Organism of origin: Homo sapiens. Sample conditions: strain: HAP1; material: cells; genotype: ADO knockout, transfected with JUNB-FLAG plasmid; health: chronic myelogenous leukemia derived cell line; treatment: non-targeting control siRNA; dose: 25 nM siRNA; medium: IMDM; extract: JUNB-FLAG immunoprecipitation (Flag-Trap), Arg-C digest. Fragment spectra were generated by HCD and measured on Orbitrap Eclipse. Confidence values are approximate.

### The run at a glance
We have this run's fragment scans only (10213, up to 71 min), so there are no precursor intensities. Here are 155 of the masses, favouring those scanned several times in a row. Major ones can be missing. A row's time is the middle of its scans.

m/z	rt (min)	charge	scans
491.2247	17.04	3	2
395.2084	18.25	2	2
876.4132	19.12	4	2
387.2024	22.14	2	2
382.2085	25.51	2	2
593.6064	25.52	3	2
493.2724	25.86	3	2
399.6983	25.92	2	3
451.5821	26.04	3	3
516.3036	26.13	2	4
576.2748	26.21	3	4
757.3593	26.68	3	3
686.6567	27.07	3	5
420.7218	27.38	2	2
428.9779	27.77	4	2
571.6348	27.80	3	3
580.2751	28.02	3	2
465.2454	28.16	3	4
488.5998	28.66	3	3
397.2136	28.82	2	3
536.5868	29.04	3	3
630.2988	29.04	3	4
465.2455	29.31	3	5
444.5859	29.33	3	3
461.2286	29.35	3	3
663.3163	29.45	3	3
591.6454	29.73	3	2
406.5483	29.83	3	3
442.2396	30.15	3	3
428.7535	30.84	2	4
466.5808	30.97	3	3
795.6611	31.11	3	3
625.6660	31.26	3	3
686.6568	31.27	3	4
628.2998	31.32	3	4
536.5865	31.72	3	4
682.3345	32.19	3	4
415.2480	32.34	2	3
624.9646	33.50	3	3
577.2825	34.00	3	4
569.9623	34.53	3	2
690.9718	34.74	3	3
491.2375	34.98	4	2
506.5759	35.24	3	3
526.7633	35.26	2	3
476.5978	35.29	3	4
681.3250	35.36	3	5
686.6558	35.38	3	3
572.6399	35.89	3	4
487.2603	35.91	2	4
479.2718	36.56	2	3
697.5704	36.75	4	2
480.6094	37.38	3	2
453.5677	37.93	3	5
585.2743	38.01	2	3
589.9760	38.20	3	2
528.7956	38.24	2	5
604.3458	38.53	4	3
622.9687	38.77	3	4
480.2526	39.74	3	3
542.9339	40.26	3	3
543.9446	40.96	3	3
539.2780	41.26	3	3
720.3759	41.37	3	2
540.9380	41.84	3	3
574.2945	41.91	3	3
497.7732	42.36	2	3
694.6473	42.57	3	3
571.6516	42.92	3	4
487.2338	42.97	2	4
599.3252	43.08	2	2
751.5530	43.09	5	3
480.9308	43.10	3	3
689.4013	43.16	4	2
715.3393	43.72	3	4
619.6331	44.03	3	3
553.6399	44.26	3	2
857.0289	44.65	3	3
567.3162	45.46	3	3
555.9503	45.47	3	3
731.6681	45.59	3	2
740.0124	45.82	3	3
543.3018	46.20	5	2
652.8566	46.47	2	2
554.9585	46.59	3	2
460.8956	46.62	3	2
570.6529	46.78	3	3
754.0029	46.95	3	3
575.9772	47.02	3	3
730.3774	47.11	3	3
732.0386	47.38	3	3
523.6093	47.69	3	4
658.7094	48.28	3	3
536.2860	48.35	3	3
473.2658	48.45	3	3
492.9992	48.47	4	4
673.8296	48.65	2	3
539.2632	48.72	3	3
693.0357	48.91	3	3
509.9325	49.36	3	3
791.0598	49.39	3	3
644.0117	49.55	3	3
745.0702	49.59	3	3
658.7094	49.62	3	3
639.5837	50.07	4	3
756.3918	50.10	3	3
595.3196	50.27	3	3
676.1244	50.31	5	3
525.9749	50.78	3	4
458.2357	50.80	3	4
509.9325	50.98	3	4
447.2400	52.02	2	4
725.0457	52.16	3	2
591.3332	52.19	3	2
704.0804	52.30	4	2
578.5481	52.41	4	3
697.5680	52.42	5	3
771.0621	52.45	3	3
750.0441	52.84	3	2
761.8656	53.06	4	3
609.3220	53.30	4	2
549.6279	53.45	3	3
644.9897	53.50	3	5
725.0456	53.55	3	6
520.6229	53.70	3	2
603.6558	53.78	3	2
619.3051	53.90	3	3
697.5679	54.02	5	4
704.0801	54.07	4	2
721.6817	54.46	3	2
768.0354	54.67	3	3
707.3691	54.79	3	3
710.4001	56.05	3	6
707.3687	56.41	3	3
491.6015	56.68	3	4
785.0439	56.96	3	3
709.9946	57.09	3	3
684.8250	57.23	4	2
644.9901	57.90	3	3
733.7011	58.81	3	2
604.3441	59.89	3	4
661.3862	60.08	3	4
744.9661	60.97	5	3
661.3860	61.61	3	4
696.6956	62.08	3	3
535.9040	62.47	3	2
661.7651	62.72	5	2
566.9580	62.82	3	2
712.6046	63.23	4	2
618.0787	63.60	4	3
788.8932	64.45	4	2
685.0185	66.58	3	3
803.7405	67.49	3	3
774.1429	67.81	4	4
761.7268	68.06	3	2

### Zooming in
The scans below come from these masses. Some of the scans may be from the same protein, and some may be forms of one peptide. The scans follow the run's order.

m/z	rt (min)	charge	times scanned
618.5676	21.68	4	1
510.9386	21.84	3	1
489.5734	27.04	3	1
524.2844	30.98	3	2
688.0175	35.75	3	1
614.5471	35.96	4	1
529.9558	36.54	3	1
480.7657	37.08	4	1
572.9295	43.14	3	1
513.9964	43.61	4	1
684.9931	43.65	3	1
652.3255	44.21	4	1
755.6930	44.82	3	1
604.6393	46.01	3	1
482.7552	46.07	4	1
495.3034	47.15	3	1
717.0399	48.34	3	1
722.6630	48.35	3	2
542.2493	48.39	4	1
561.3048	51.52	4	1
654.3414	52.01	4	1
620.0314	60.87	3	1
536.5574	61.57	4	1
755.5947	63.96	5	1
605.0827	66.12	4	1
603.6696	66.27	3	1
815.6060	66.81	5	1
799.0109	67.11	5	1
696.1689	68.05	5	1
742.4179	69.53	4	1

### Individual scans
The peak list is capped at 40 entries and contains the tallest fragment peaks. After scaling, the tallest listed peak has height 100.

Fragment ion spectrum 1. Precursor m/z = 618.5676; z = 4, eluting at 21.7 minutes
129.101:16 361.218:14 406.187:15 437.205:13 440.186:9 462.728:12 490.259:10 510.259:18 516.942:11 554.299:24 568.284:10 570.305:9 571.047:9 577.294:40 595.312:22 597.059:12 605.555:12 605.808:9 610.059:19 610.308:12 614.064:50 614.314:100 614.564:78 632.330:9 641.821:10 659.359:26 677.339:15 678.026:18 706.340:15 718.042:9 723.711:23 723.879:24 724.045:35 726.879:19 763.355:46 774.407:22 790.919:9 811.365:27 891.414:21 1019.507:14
Peptide call: SSQHKQDLTEKAVKQGESEVSR - very high, 99%
Protein: Cytoskeleton-associated protein 4 (CKAP4, Q07065)
Peaks accounted for:
361.218 → y3
406.187 → b7^2+
437.205 → y8-H2O^2+
440.186 → b4
462.728 → b8^2+
490.259 → y4
510.259 → y9^2+
554.299 → y15^3+
568.284 → b5
570.305 → b15^3+
577.294 → y5
595.312 → y11^2+
614.064 → precursor-H2O^4+
614.314 → precursor-NH3^4+
614.564 → precursor-NH3^4+ isotope
632.330 → b17^3+
641.821 → b11^2+
659.359 → y12^2+
677.339 → b12^2+
678.026 → y18^3+
706.340 → y6
723.711 → y19^3+
723.879 → y13^2+
724.045 → y19^3+ isotope
726.879 → b13^2+
763.355 → y7
774.407 → y14^2+
790.919 → b14^2+
811.365 → b7
891.414 → y8
1019.507 → y9

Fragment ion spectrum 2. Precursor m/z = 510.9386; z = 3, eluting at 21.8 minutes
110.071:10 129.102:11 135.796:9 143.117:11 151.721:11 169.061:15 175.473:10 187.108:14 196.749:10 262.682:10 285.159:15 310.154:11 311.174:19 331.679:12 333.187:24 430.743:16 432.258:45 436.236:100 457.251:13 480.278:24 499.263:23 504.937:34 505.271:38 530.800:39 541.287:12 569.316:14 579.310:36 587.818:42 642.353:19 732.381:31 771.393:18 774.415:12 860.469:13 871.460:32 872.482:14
Peptide call: EGGLNTVKYHVASR - very high, 99%
Protein: Beta-1,4-galactosyltransferase 7 (B4GALT7, Q9UBV7)
Peaks accounted for:
110.071 → imm. H
169.061 → b2-H2O
285.159 → y5^2+
333.187 → y3
430.743 → y7^2+
432.258 → y4
480.278 → y8^2+
504.937 → precursor-H2O^3+
505.271 → precursor-NH3^3+
530.800 → y9^2+
569.316 → y5
579.310 → y10-NH3^2+
587.818 → y10^2+
732.381 → y6
860.469 → y7

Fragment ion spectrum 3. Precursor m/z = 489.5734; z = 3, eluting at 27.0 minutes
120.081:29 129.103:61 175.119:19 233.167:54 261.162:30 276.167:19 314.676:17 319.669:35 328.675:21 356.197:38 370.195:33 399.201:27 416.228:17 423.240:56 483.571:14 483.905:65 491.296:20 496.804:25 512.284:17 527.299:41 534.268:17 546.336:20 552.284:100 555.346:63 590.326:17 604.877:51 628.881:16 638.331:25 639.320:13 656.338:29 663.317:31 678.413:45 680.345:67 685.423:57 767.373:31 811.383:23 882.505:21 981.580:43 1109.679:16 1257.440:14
Peptide call: (ac)-AREKEMQEFTR - very high, 98%
Protein: HIRA-interacting protein 3 (HIRIP3, Q9BW71)
Peaks accounted for:
120.081 → imm. F
175.119 → y1
276.167 → y2
319.669 → b5-H2O^2+
328.675 → b5^2+
399.201 → b3
423.240 → y3
483.571 → precursor-H2O^3+
483.905 → precursor-NH3^3+
527.299 → b4
534.268 → y4-H2O
552.284 → y4
638.331 → b5-H2O
639.320 → b5-NH3
656.338 → b5
663.317 → y5-NH3
680.345 → y5
811.383 → y6

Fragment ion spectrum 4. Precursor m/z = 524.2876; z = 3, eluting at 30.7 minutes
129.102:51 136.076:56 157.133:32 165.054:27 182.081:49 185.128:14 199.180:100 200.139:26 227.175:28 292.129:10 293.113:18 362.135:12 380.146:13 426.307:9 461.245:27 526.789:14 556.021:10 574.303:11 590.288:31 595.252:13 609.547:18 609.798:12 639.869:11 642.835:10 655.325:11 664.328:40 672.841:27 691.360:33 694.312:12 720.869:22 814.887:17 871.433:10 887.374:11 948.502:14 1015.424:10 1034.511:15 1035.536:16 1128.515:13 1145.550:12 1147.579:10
Peptide call: IIAKLQSKEYSQY - high, 90%
Protein: ATP-dependent RNA helicase DHX15 (DHX15, O43143)
Peaks accounted for:
136.076 → imm. Y
157.133 → internal IA-CO
182.081 → y1
185.128 → internal IA
199.180 → a2
200.139 → internal AK
227.175 → b2
292.129 → y2-H2O
293.113 → y2-NH3
380.146 → y3-NH3
426.307 → b4
664.328 → y11-NH3^2+
672.841 → y11^2+
720.869 → y12-NH3^2+
887.374 → y7-NH3
1128.515 → y9-NH3
1145.550 → y9

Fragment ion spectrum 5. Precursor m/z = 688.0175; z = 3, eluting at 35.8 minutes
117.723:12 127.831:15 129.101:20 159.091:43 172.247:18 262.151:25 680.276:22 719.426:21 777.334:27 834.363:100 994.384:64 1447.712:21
Peptide call: KLLKQLSAWC(cam)GPSSEDSR - high, 90%
Protein: Ribonucleases P/MRP protein subunit POP1 (POP1, Q99575)
Peaks accounted for:
159.091 → imm. W
262.151 → y2
680.276 → y6
777.334 → y7
834.363 → y8
994.384 → y9

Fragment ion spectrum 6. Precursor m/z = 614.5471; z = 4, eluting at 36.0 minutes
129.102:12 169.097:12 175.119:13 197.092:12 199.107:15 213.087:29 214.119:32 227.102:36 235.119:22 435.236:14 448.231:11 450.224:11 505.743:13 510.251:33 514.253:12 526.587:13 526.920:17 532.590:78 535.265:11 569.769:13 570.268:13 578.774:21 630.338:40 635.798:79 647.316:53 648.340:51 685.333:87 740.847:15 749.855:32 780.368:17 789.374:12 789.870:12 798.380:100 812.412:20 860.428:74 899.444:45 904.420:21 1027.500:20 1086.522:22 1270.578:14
Peptide call: VNPHSLPDPEVNEQSSSKGMFR - very high, 99%
Protein: Ribonucleases P/MRP protein subunit POP1 (POP1, Q99575)
Peaks accounted for:
175.119 → y1
197.092 → b2-NH3
199.107 → internal PE-CO
213.087 → internal PD
214.119 → b2
227.102 → internal PE
235.119 → internal PH
435.236 → internal PHSL
448.231 → b4
450.224 → y8^2+
505.743 → y9-NH3^2+
510.251 → y4
514.253 → y9^2+
532.590 → y14^3+
535.265 → b5
569.769 → y10-H2O^2+
570.268 → y10-NH3^2+
578.774 → y10^2+
630.338 → b6-H2O
635.798 → y11^2+
647.316 → internal PHSLPD
648.340 → b6
685.333 → y12^2+
740.847 → y13-H2O^2+
749.855 → y13^2+
789.374 → y14-H2O^2+
789.870 → y14-NH3^2+
798.380 → y14^2+
812.412 → y7
860.428 → b8
899.444 → y8
904.420 → y16^2+
1027.500 → y9
1086.522 → b10
1270.578 → y11

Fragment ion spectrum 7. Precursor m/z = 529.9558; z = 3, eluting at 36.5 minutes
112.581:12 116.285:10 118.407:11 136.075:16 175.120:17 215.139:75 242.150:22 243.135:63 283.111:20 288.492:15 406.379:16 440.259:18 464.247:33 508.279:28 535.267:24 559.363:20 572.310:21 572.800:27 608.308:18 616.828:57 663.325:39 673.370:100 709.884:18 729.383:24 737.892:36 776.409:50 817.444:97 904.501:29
Peptide call: LELAEQKLQQTMR - very high, 99%
Protein: Liprin-alpha-2 (PPFIA2, O75334)
Peaks accounted for:
175.120 → y1
215.139 → a2
242.150 → internal LQ
243.135 → b2
508.279 → y8-NH3^2+
535.267 → y4
572.310 → y9-H2O^2+
572.800 → y9-NH3^2+
608.308 → y10-NH3^2+
616.828 → y10^2+
663.325 → y5
673.370 → y11^2+
729.383 → y12-NH3^2+
737.892 → y12^2+
776.409 → y6
904.501 → y7

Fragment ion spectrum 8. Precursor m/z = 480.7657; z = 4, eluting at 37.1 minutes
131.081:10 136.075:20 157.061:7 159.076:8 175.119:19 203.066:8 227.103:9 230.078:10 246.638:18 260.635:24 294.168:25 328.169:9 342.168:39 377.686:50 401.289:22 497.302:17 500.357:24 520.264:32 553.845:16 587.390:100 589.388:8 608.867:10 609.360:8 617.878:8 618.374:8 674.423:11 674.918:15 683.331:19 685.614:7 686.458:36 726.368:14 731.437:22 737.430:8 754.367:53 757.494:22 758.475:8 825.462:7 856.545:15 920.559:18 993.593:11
Peptide call: ASDGGANIQLHAQQLLKR - high, 90%
Protein: Serine/threonine-protein kinase SIK3 (SIK3, Q9Y2K2)
Peaks accounted for:
131.081 → a2
159.076 → b2
175.119 → y1
497.302 → y8^2+
553.845 → y9^2+
609.360 → y10-NH3^2+
617.878 → y10^2+
618.374 → y10^2+ isotope
674.423 → y11^2+
674.918 → y11^2+ isotope
731.437 → y12^2+
856.545 → y7
993.593 → y8

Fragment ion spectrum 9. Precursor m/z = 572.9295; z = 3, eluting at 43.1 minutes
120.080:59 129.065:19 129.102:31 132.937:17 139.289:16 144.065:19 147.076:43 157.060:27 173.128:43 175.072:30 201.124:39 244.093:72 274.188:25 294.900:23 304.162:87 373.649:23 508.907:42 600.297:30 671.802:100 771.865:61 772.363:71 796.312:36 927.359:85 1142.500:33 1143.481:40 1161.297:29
Peptide call: SSSLSLSKMDFDDER - high, 90%
Protein: Centrosomal P4.1-associated protein (CPAP, Q9HC77)
Peaks accounted for:
120.080 → imm. F
147.076 → a2
157.060 → b2-H2O
173.128 → internal SL-CO
175.072 → b2
201.124 → internal SL
244.093 → b3-H2O
304.162 → y2
671.802 → y11^2+
771.865 → y13^2+
772.363 → y13^2+ isotope
796.312 → y6
927.359 → y7

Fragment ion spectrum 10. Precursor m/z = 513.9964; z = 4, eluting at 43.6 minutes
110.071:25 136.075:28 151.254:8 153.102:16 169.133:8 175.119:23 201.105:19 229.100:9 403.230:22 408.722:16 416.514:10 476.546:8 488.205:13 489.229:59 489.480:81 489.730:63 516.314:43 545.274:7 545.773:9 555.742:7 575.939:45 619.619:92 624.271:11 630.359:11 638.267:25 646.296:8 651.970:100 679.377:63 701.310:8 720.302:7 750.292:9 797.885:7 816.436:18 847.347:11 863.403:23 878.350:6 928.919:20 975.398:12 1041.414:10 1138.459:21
Peptide call: VPMMSREDQYHYLLDR - very high, 99%
Protein: Plasma serine protease inhibitor (SERPINA5, P05154)
Peaks accounted for:
110.071 → imm. H
136.075 → imm. Y
169.133 → a2
175.119 → y1
201.105 → internal PM-CO
229.100 → internal PM
403.230 → y3
408.722 → y6^2+
489.229 → y15^4+
489.480 → y15^4+ isotope
489.730 → y15^4+ 2nd isotope
516.314 → y4
545.274 → y8-H2O^2+
545.773 → y8-NH3^2+
575.939 → y13^3+
619.619 → y14^3+
651.970 → y15^3+
679.377 → y5
797.885 → y12^2+
816.436 → y6
863.403 → y13^2+
928.919 → y14^2+

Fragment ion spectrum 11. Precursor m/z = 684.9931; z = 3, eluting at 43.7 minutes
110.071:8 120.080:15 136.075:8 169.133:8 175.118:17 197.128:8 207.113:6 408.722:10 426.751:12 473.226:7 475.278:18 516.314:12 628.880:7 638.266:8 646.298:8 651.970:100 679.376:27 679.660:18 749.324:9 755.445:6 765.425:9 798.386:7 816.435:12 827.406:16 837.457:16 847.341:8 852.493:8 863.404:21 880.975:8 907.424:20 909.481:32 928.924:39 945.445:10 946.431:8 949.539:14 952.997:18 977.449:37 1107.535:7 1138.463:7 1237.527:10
The same neutral mass as scan 10, in a different charge state and at about the same time. The peaks in common include scan 10's y1, y4, y5, y6, y6^2+, y13^2+, y14^2+ and y15^3+.
Peptide call: VPMMSREDQYHYLLDR - high, 90%
Protein: Plasma serine protease inhibitor (SERPINA5, P05154)
Peaks accounted for:
110.071 → imm. H
136.075 → imm. Y
169.133 → a2
175.118 → y1
197.128 → b2
408.722 → y6^2+
516.314 → y4
651.970 → y15^3+
679.376 → y5
816.435 → y6
863.404 → y13^2+
928.924 → y14^2+
977.449 → y15^2+
1237.527 → b10

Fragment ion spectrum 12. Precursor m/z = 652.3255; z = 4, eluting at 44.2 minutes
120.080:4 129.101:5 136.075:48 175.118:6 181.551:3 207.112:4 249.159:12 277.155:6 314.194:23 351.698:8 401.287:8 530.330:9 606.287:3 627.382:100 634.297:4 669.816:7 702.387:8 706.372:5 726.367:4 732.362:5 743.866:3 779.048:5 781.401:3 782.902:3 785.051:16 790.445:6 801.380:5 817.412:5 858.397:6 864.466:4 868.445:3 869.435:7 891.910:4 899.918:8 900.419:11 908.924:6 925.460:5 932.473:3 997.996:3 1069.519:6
Peptide call: LYTEKAYKTEMQDNTYPEILR - very high, 99%
Protein: ATP-dependent RNA helicase DHX15 (DHX15, O43143)
Peaks accounted for:
136.075 → imm. Y
175.118 → y1
249.159 → a2
277.155 → b2
314.194 → y5^2+
401.287 → y3
530.330 → y4
606.287 → b15^3+
627.382 → y5
706.372 → b6
743.866 → b12^2+
790.445 → y6
801.380 → b13^2+
858.397 → b14^2+
869.435 → b7
899.918 → b15-H2O^2+
900.419 → b15-NH3^2+
908.924 → b15^2+

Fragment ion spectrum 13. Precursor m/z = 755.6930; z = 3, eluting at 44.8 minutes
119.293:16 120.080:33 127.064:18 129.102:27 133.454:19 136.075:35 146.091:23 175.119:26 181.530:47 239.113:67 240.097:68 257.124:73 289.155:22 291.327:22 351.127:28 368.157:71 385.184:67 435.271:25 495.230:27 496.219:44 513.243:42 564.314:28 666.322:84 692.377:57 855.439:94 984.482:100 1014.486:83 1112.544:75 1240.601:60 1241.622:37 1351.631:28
Peptide call: QQQQQQQQQQEYQELFR - very high, 99%
Protein: Serine/threonine-protein kinase SIK3 (SIK3, Q9Y2K2)
Peaks accounted for:
120.080 → imm. F
136.075 → imm. Y
175.119 → y1
239.113 → b2-H2O
240.097 → b2-NH3
257.124 → b2
368.157 → b3-NH3
385.184 → b3
435.271 → y3
495.230 → b4-H2O
496.219 → b4-NH3
513.243 → b4
564.314 → y4
692.377 → y5
855.439 → y6
984.482 → y7
1112.544 → y8
1240.601 → y9
1351.631 → y10-NH3

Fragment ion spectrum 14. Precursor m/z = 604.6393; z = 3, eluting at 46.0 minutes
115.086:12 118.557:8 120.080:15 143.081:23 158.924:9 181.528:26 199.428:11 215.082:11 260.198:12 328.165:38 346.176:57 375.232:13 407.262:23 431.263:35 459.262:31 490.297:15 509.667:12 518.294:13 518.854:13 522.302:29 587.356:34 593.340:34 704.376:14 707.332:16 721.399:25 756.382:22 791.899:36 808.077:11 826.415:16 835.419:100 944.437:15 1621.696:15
Peptide call: AASATREQEFQAFLSR - very high, 99%
Protein: Beta-1,4 N-acetylgalactosaminyltransferase 1 (B4GALNT1, Q00973)
Peaks accounted for:
115.086 → a2
120.080 → imm. F
143.081 → b2
375.232 → y3
522.302 → y4
593.340 → y5
704.376 → y6-NH3
721.399 → y6
756.382 → y12^2+
791.899 → y13^2+
826.415 → y14-H2O^2+
835.419 → y14^2+
944.437 → b9

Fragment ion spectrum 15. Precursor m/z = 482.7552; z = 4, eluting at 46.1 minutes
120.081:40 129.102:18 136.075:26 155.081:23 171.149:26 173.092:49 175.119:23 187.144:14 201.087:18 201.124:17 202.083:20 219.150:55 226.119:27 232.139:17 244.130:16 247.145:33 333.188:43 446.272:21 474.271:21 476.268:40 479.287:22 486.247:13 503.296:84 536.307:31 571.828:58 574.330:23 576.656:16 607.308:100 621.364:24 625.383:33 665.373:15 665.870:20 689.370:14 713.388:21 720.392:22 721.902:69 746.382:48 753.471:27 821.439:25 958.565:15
Peptide call: AEGDISNVANGFKSHLIR - very high, 99%
Protein: Ataxin-10 (ATXN10, Q9UBB4)
Peaks accounted for:
120.081 → imm. F
173.092 → a2
175.119 → y1
201.087 → b2
479.287 → y8^2+
536.307 → y9^2+
571.828 → y10^2+
576.656 → y16^3+
621.364 → y11^2+
625.383 → y5
713.388 → y13-NH3^2+
721.902 → y13^2+
753.471 → y6
Another precursor seems to contribute: AATLMMLGR, 2+, precursor 482.26. Ions: y2 232.139, b3 244.130, y4 476.268, y5 607.308, y6 720.392, y7 821.439

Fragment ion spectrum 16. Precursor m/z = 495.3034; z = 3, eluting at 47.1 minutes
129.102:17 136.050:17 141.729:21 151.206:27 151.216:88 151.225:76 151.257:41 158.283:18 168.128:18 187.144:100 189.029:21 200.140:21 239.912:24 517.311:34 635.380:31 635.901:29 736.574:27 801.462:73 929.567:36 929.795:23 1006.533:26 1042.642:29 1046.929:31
Peptide call: TLNILKGNIQLTR - high, 90%
Protein: Little elongation complex subunit 1 (ICE1, Q9Y2F5)
Peaks accounted for:
187.144 → a2
517.311 → y4
801.462 → y7
929.567 → y8
1042.642 → y9

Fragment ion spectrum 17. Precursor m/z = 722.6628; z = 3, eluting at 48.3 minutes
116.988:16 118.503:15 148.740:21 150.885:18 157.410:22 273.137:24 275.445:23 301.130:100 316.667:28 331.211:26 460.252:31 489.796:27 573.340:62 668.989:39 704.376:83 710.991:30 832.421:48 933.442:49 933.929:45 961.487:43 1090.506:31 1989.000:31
Peptide call: YHNEMKSWEEQMIEVGR - very high, 99%
Protein: Transcription factor A, mitochondrial (TFAM, Q00059)
Peaks accounted for:
273.137 → a2
301.130 → b2
331.211 → y3
460.252 → y4
573.340 → y5
704.376 → y6
832.421 → y7
933.442 → y15^2+
961.487 → y8
1090.506 → y9

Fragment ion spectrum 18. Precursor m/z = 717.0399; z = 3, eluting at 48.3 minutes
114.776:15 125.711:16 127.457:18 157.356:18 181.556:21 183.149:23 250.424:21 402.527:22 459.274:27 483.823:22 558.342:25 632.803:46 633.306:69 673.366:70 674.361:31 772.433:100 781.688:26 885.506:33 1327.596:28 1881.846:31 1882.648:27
Peptide call: KAMKGFGTDEQAIVDVVANR - high, 90%
Protein: Annexin A7 (ANXA7, P20073)
Peaks accounted for:
459.274 → b4
558.342 → y5
632.803 → b12^2+
633.306 → b12^2+ isotope
673.366 → y6
772.433 → y7
885.506 → y8

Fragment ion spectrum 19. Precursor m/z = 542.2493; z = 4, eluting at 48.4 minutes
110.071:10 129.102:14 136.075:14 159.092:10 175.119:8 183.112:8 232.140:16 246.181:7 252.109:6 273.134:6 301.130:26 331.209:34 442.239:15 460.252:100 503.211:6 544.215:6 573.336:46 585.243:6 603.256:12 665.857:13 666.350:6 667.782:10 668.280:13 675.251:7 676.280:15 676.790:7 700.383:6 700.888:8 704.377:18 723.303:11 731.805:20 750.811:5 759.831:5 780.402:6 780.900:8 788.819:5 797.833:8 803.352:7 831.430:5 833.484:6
The same neutral mass as scan 17, at another charge and at about the same time. The peaks in common include that scan's b2, y3, y4, y5 and y6.
Peptide call: YHNEMKSWEEQMIEVGR - very high, 99%
Protein: Transcription factor A, mitochondrial (TFAM, Q00059)
Peaks accounted for:
110.071 → imm. H
136.075 → imm. Y
159.092 → imm. W
175.119 → y1
232.140 → y2
252.109 → internal HN
273.134 → a2
301.130 → b2
331.209 → y3
442.239 → y4-H2O
460.252 → y4
544.215 → b4
573.336 → y5
603.256 → b9^2+
667.782 → b10^2+
668.280 → b10^2+ isotope
675.251 → b5
704.377 → y6
731.805 → b11^2+
788.819 → b12-NH3^2+
803.352 → b6

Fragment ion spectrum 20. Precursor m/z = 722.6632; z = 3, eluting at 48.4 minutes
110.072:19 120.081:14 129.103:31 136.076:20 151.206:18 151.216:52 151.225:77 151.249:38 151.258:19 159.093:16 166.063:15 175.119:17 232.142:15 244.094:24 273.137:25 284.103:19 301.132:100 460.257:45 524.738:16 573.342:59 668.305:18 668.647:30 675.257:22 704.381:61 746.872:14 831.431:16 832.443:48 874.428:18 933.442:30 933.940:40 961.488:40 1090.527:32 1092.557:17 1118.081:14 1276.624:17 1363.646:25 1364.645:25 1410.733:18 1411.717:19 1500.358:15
The same neutral mass as scan 19, at another charge and at about the same time. Recurring here: that scan's b2, b5, y1, y2, y4, y5 and y6.
Peptide call: YHNEMKSWEEQMIEVGR - very high, 99%
Protein: Transcription factor A, mitochondrial (TFAM, Q00059)
Peaks accounted for:
110.072 → imm. H
136.076 → imm. Y
159.093 → imm. W
175.119 → y1
232.142 → y2
244.094 → internal NE
273.137 → a2
301.132 → b2
460.257 → y4
573.342 → y5
675.257 → b5
704.381 → y6
832.443 → y7
933.442 → y15^2+
933.940 → y15^2+ isotope
961.488 → y8
1090.527 → y9
1276.624 → y10
1363.646 → y11
1364.645 → y11 isotope

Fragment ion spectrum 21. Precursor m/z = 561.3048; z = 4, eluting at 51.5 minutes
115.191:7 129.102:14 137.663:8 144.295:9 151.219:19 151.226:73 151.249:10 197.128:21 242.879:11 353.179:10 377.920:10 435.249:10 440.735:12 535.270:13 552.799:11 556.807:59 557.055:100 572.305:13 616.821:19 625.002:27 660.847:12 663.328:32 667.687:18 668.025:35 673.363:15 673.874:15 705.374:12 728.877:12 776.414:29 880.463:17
Compared with scan 7, this peptide measures about 654.34 Da heavier. Shared peaks include scan 7's y4, y5, y6, y10^2+ and y11^2+.
Peptide call: QLQERLELAEQKLQQTMR - high, 90%
Protein: Liprin-alpha-2 (PPFIA2, O75334)
Peaks accounted for:
353.179 → b3-NH3
440.735 → b7-NH3^2+
535.270 → y4
556.807 → precursor-H2O^4+
557.055 → precursor-NH3^4+
572.305 → y9-H2O^2+
616.821 → y10^2+
625.002 → y15^3+
660.847 → b11-H2O^2+
663.328 → y5
667.687 → y16^3+
668.025 → y16^3+ isotope
673.363 → y11^2+
705.374 → y17^3+
728.877 → y12-H2O^2+
776.414 → y6
880.463 → b7-NH3

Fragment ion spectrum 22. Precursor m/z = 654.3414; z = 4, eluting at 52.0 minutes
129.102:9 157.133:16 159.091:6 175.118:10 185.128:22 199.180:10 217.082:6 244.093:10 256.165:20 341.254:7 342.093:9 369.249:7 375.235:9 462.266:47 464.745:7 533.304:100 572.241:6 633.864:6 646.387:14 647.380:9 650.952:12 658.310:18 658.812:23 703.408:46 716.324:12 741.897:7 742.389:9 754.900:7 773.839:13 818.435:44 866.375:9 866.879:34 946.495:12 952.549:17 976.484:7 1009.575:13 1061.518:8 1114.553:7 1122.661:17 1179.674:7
Peptide call: LAALQGRLEGLGSSEADQDGLASTVR - very high, 99%
Protein: Cytoskeleton-associated protein 4 (CKAP4, Q07065)
Peaks accounted for:
157.133 → a2
175.118 → y1
185.128 → b2
217.082 → internal SE
244.093 → internal DQ
256.165 → b3
341.254 → a4
369.249 → b4
375.235 → y3
462.266 → y4
464.745 → y9-H2O^2+
533.304 → y5
633.864 → b13^2+
646.387 → y6
703.408 → y7
741.897 → b15^2+
818.435 → y8
946.495 → y9
952.549 → b9
1009.575 → b10
1061.518 → y10
1114.553 → y11-H2O
1122.661 → b11
1179.674 → b12

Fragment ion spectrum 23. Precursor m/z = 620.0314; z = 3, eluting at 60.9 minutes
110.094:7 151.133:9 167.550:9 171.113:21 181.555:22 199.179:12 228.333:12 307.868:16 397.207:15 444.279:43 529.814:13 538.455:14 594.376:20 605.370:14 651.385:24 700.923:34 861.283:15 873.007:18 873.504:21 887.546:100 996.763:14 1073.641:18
Peptide call: none found

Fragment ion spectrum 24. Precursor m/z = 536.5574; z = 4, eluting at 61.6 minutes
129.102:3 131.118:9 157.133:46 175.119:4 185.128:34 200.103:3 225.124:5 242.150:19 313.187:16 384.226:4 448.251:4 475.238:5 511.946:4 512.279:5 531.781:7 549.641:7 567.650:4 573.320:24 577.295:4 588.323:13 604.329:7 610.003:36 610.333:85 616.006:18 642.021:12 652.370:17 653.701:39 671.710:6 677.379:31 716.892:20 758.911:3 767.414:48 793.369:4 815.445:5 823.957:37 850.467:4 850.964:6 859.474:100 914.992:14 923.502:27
Peptide call: LALQALTEKLLRSEESVSR - very high, 99%
Protein: Cytoskeleton-associated protein 4 (CKAP4, Q07065)
Peaks accounted for:
157.133 → a2
175.119 → y1
185.128 → b2
200.103 → internal QA
242.150 → internal LQ
313.187 → internal ALQ
384.226 → internal ALQA
448.251 → y4
475.238 → y8^2+
511.946 → y13^3+
512.279 → y13^3+ isotope
531.781 → y9^2+
549.641 → y14^3+
573.320 → y15^3+
577.295 → y5
588.323 → y10^2+
616.006 → y16^3+
652.370 → y11^2+
653.701 → y17^3+
677.379 → y18^3+
716.892 → y12^2+
767.414 → y13^2+
793.369 → y7
815.445 → y14-NH3^2+
823.957 → y14^2+
850.467 → y15-H2O^2+
850.964 → y15-NH3^2+
859.474 → y15^2+
914.992 → y16-NH3^2+
923.502 → y16^2+

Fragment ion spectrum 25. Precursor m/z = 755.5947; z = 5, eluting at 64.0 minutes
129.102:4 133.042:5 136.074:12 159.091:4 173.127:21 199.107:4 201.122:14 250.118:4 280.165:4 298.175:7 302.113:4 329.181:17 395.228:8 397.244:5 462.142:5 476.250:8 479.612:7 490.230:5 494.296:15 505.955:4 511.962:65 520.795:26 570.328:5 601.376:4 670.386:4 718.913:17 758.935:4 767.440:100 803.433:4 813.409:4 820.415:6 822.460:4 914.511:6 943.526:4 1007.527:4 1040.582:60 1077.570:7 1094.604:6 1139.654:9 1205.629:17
Peptide call: SIQFVDWC(cam)PTGFKVGINYQPPTVVPGGDLAKVQR - high, 90%
Protein: Tubulin alpha-1B chain (TUBA1B, P68363) (or a close relative)
Peaks accounted for:
133.042 → imm. C(cam)
136.074 → imm. Y
159.091 → imm. W
173.127 → a2
199.107 → internal PT
201.122 → b2
280.165 → internal PTV-H2O
298.175 → internal PTV
302.113 → internal DW
329.181 → b3
395.228 → internal PPTV
397.244 → internal PTVV
462.142 → internal DWC(cam)
476.250 → b4
479.612 → y14^3+
490.230 → internal QFVD
494.296 → internal PPTVV
511.962 → y15^3+
520.795 → y10^2+
570.328 → y11^2+
601.376 → y5
670.386 → y13^2+
718.913 → y14^2+
767.440 → y15^2+
822.460 → y16-H2O^2+
943.526 → y9
1040.582 → y10
1139.654 → y11

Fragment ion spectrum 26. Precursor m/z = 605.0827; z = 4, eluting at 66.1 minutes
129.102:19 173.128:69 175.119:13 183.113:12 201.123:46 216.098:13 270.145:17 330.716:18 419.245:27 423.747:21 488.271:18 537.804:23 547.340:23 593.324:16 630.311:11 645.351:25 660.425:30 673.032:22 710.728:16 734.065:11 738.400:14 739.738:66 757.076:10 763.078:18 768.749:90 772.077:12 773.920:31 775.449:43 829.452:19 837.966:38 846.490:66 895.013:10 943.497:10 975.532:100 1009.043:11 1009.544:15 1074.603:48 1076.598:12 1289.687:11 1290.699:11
Peptide call: LSSLDNLKASVSQVEADLKMLR - very high, 99%
Protein: Cytoskeleton-associated protein 4 (CKAP4, Q07065)
Peaks accounted for:
173.128 → a2
175.119 → y1
183.113 → b2-H2O
201.123 → b2
216.098 → internal SQ
270.145 → b3-H2O
330.716 → y5^2+
419.245 → y3
423.747 → y7^2+
488.271 → y8^2+
537.804 → y9^2+
547.340 → y4
593.324 → y10-NH3^2+
630.311 → b6
645.351 → y11^2+
660.425 → y5
673.032 → y18^3+
710.728 → y19^3+
738.400 → y13^2+
739.738 → y20^3+
768.749 → y21^3+
773.920 → y14^2+
775.449 → y6
837.966 → y15^2+
846.490 → y7
975.532 → y8
1009.043 → y18^2+
1009.544 → y18^2+ isotope
1074.603 → y9
1289.687 → y11
1290.699 → y11 isotope

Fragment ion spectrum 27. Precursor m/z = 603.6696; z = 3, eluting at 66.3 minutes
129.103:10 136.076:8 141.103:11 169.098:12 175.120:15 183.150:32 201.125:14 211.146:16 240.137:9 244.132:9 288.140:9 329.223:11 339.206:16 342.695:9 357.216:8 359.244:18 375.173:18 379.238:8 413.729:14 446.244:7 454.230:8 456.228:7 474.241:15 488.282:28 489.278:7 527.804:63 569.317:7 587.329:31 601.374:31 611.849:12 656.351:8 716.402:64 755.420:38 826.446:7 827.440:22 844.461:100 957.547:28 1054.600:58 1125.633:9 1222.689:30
Peptide call: LSGVMVPAPIQDLEALR - very high, 99%
Protein: Ataxin-10 (ATXN10, Q9UBB4)
Peaks accounted for:
141.103 → internal PA-CO
169.098 → internal PA
175.120 → y1
183.150 → internal PI-CO
201.125 → b2
211.146 → internal PI
240.137 → b3-H2O
244.132 → internal SGV
288.140 → internal GVM
329.223 → a4
339.206 → b4-H2O
357.216 → b4
359.244 → y3
375.173 → internal SGVM
379.238 → internal PAPI
413.729 → y7-H2O^2+
527.804 → y9^2+
569.317 → b6-H2O
587.329 → b6
601.374 → y5
611.849 → y11^2+
716.402 → y6
755.420 → b8
826.446 → y7-H2O
827.440 → y7-NH3
844.461 → y7
957.547 → y8
1054.600 → y9
1125.633 → y10
1222.689 → y11

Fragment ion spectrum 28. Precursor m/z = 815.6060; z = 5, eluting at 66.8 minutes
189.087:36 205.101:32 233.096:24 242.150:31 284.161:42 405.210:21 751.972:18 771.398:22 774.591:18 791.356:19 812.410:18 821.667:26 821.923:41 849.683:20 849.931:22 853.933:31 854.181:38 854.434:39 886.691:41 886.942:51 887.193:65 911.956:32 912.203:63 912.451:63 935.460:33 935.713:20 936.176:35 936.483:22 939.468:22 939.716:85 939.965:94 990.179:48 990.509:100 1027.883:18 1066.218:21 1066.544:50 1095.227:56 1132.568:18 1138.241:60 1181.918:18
Peptide call: STLQTMESDIYTEVRELVSLKQEQQAFKEAADTER - high, 90%
Protein: Cytoskeleton-associated protein 4 (CKAP4, Q07065)
Peaks accounted for:
189.087 → b2
284.161 → b3-H2O
405.210 → y3
791.356 → b7
990.179 → y25^3+
990.509 → y25^3+ isotope
1027.883 → y26^3+
1066.218 → y27^3+
1066.544 → y27^3+ isotope
1095.227 → b28^3+
1138.241 → b29^3+
1181.918 → y30^3+

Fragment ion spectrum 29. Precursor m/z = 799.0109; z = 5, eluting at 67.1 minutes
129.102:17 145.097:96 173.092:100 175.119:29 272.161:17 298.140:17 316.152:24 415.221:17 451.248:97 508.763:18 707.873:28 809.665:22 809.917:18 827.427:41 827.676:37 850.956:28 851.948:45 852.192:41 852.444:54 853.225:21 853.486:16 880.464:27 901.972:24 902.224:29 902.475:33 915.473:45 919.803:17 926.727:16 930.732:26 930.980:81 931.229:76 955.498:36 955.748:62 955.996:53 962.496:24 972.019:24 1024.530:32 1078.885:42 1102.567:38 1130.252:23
Peptide call: TAVDSLVAYSVKIETNENNLESAKGLLDDLRNDLDR - high, 90%
Protein: Cytoskeleton-associated protein 4 (CKAP4, Q07065)
Peaks accounted for:
145.097 → a2
173.092 → b2
175.119 → y1
272.161 → b3
298.140 → internal DSL-H2O
316.152 → internal DSL
415.221 → internal VDSL
451.248 → y7^2+
508.763 → y8^2+
707.873 → y12^2+
850.956 → y15^2+
901.972 → b17-H2O^2+
902.475 → b9-H2O
915.473 → y16^2+
919.803 → y24^3+
962.496 → y25^3+
972.019 → y17^2+
1024.530 → y27^3+
1078.885 → y28^3+
1102.567 → y29^3+

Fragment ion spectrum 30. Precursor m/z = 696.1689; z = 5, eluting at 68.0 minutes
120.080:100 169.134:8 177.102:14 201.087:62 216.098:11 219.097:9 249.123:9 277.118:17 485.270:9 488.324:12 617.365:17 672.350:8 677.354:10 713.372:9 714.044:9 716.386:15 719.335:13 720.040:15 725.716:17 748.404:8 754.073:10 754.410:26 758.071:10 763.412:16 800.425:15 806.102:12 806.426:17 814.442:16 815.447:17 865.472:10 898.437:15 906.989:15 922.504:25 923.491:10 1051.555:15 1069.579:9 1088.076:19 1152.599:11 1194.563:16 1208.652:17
Peptide call: QREELGQGLQGVEQKVQSLQATFGTFESILR - low, 60% or another sequence or form - low, 40%
Protein: Cytoskeleton-associated protein 4 (CKAP4, Q07065), if the peptide is right
Peaks accounted for:
120.080 → imm. F
488.324 → y4
617.365 → y5
865.472 → y7
898.437 → b8
922.504 → y8
1051.555 → y9-H2O
1069.579 → y9
1152.599 → y10-H2O

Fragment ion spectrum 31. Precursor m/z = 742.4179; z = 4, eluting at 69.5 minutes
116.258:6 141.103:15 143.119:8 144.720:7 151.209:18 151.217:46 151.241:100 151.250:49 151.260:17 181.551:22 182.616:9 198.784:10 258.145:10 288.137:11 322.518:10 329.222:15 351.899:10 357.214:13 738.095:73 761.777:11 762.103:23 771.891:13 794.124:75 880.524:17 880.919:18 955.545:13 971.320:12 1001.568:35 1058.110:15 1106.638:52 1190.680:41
Compared with scan 27, this peptide measures about 1157.66 Da heavier. Recurring here: that scan's b4. Moved by the same mass, divided by the ion's charge: that scan's y9^2+ to 1106.638 (y19^2+ here), y11^2+ to 1190.680 (y21^2+ here).
Peptide call: LSGVMVPAPIQDLEALRALTALFKEQR - high, 90%
Protein: Ataxin-10 (ATXN10, Q9UBB4)
Peaks accounted for:
258.145 → b3
329.222 → a4
357.214 → b4
738.095 → y19^3+
761.777 → y20^3+
794.124 → y21^3+
1001.568 → y17^2+
1058.110 → y18^2+
1106.638 → y19^2+
1190.680 → y21^2+

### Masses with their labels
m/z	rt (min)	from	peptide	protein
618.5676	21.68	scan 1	SSQHKQDLTEKAVKQGESEVSR	CKAP4
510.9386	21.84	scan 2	EGGLNTVKYHVASR	B4GALT7
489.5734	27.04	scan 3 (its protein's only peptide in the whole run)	(ac)-AREKEMQEFTR	HIRIP3 (rests on one peptide)
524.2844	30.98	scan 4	IIAKLQSKEYSQY	DHX15
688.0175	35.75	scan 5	KLLKQLSAWC(cam)GPSSEDSR	POP1
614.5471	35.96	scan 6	VNPHSLPDPEVNEQSSSKGMFR	POP1
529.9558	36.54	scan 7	LELAEQKLQQTMR	PPFIA2
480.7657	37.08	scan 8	ASDGGANIQLHAQQLLKR	SIK3
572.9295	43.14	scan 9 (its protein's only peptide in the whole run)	SSSLSLSKMDFDDER	CPAP (rests on one peptide)
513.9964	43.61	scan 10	VPMMSREDQYHYLLDR	SERPINA5
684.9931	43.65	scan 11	VPMMSREDQYHYLLDR	SERPINA5
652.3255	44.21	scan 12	LYTEKAYKTEMQDNTYPEILR	DHX15
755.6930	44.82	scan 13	QQQQQQQQQQEYQELFR	SIK3
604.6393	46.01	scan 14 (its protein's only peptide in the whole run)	AASATREQEFQAFLSR	B4GALNT1 (rests on one peptide)
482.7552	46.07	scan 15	AEGDISNVANGFKSHLIR	ATXN10
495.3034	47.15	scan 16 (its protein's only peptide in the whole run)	TLNILKGNIQLTR	ICE1 (rests on one peptide)
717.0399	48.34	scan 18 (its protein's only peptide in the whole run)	KAMKGFGTDEQAIVDVVANR	ANXA7 (rests on one peptide)
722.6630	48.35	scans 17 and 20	YHNEMKSWEEQMIEVGR	TFAM
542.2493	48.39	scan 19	YHNEMKSWEEQMIEVGR	TFAM
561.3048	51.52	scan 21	QLQERLELAEQKLQQTMR	PPFIA2
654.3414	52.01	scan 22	LAALQGRLEGLGSSEADQDGLASTVR	CKAP4
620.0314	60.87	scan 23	not assigned	-
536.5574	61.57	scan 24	LALQALTEKLLRSEESVSR	CKAP4
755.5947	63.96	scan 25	SIQFVDWC(cam)PTGFKVGINYQPPTVVPGGDLAKVQR	TUBA1B (or a close relative)
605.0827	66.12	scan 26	LSSLDNLKASVSQVEADLKMLR	CKAP4
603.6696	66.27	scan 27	LSGVMVPAPIQDLEALR	ATXN10
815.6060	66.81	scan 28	STLQTMESDIYTEVRELVSLKQEQQAFKEAADTER	CKAP4
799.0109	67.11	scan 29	TAVDSLVAYSVKIETNENNLESAKGLLDDLRNDLDR	CKAP4
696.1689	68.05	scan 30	QREELGQGLQGVEQKVQSLQATFGTFESILR (uncertain)	CKAP4, if the peptide is right
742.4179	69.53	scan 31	LSGVMVPAPIQDLEALRALTALFKEQR	ATXN10

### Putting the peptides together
- Scans 1, 22, 24, 26, 28 and 29: 6 peptides of Cytoskeleton-associated protein 4 (CKAP4, Q07065). These scans cover residues 178-199, 312-365, 448-473 and 533-590 of its 602 residues. Scan 30 may belong here too.
- Scans 4 and 12: 2 peptides of ATP-dependent RNA helicase DHX15 (DHX15, O43143). These scans cover residues 484-504 and 783-795 of its 795 residues.
- Scans 5 and 6: 2 peptides of Ribonucleases P/MRP protein subunit POP1 (POP1, Q99575). These scans cover residues 61-82 and 810-827 of its 1024 residues.
- Scans 7 and 21: 2 peptides of Liprin-alpha-2 (PPFIA2, O75334). These scans cover residues 384-401 of its 1257 residues.
- Scans 8 and 13: 2 peptides of Serine/threonine-protein kinase SIK3 (SIK3, Q9Y2K2). These scans cover residues 550-567 and 1004-1020 of its 1321 residues.
- Scans 15, 27 and 31: 3 peptides of Ataxin-10 (ATXN10, Q9UBB4). These scans cover residues 11-37 and 359-376 of its 475 residues.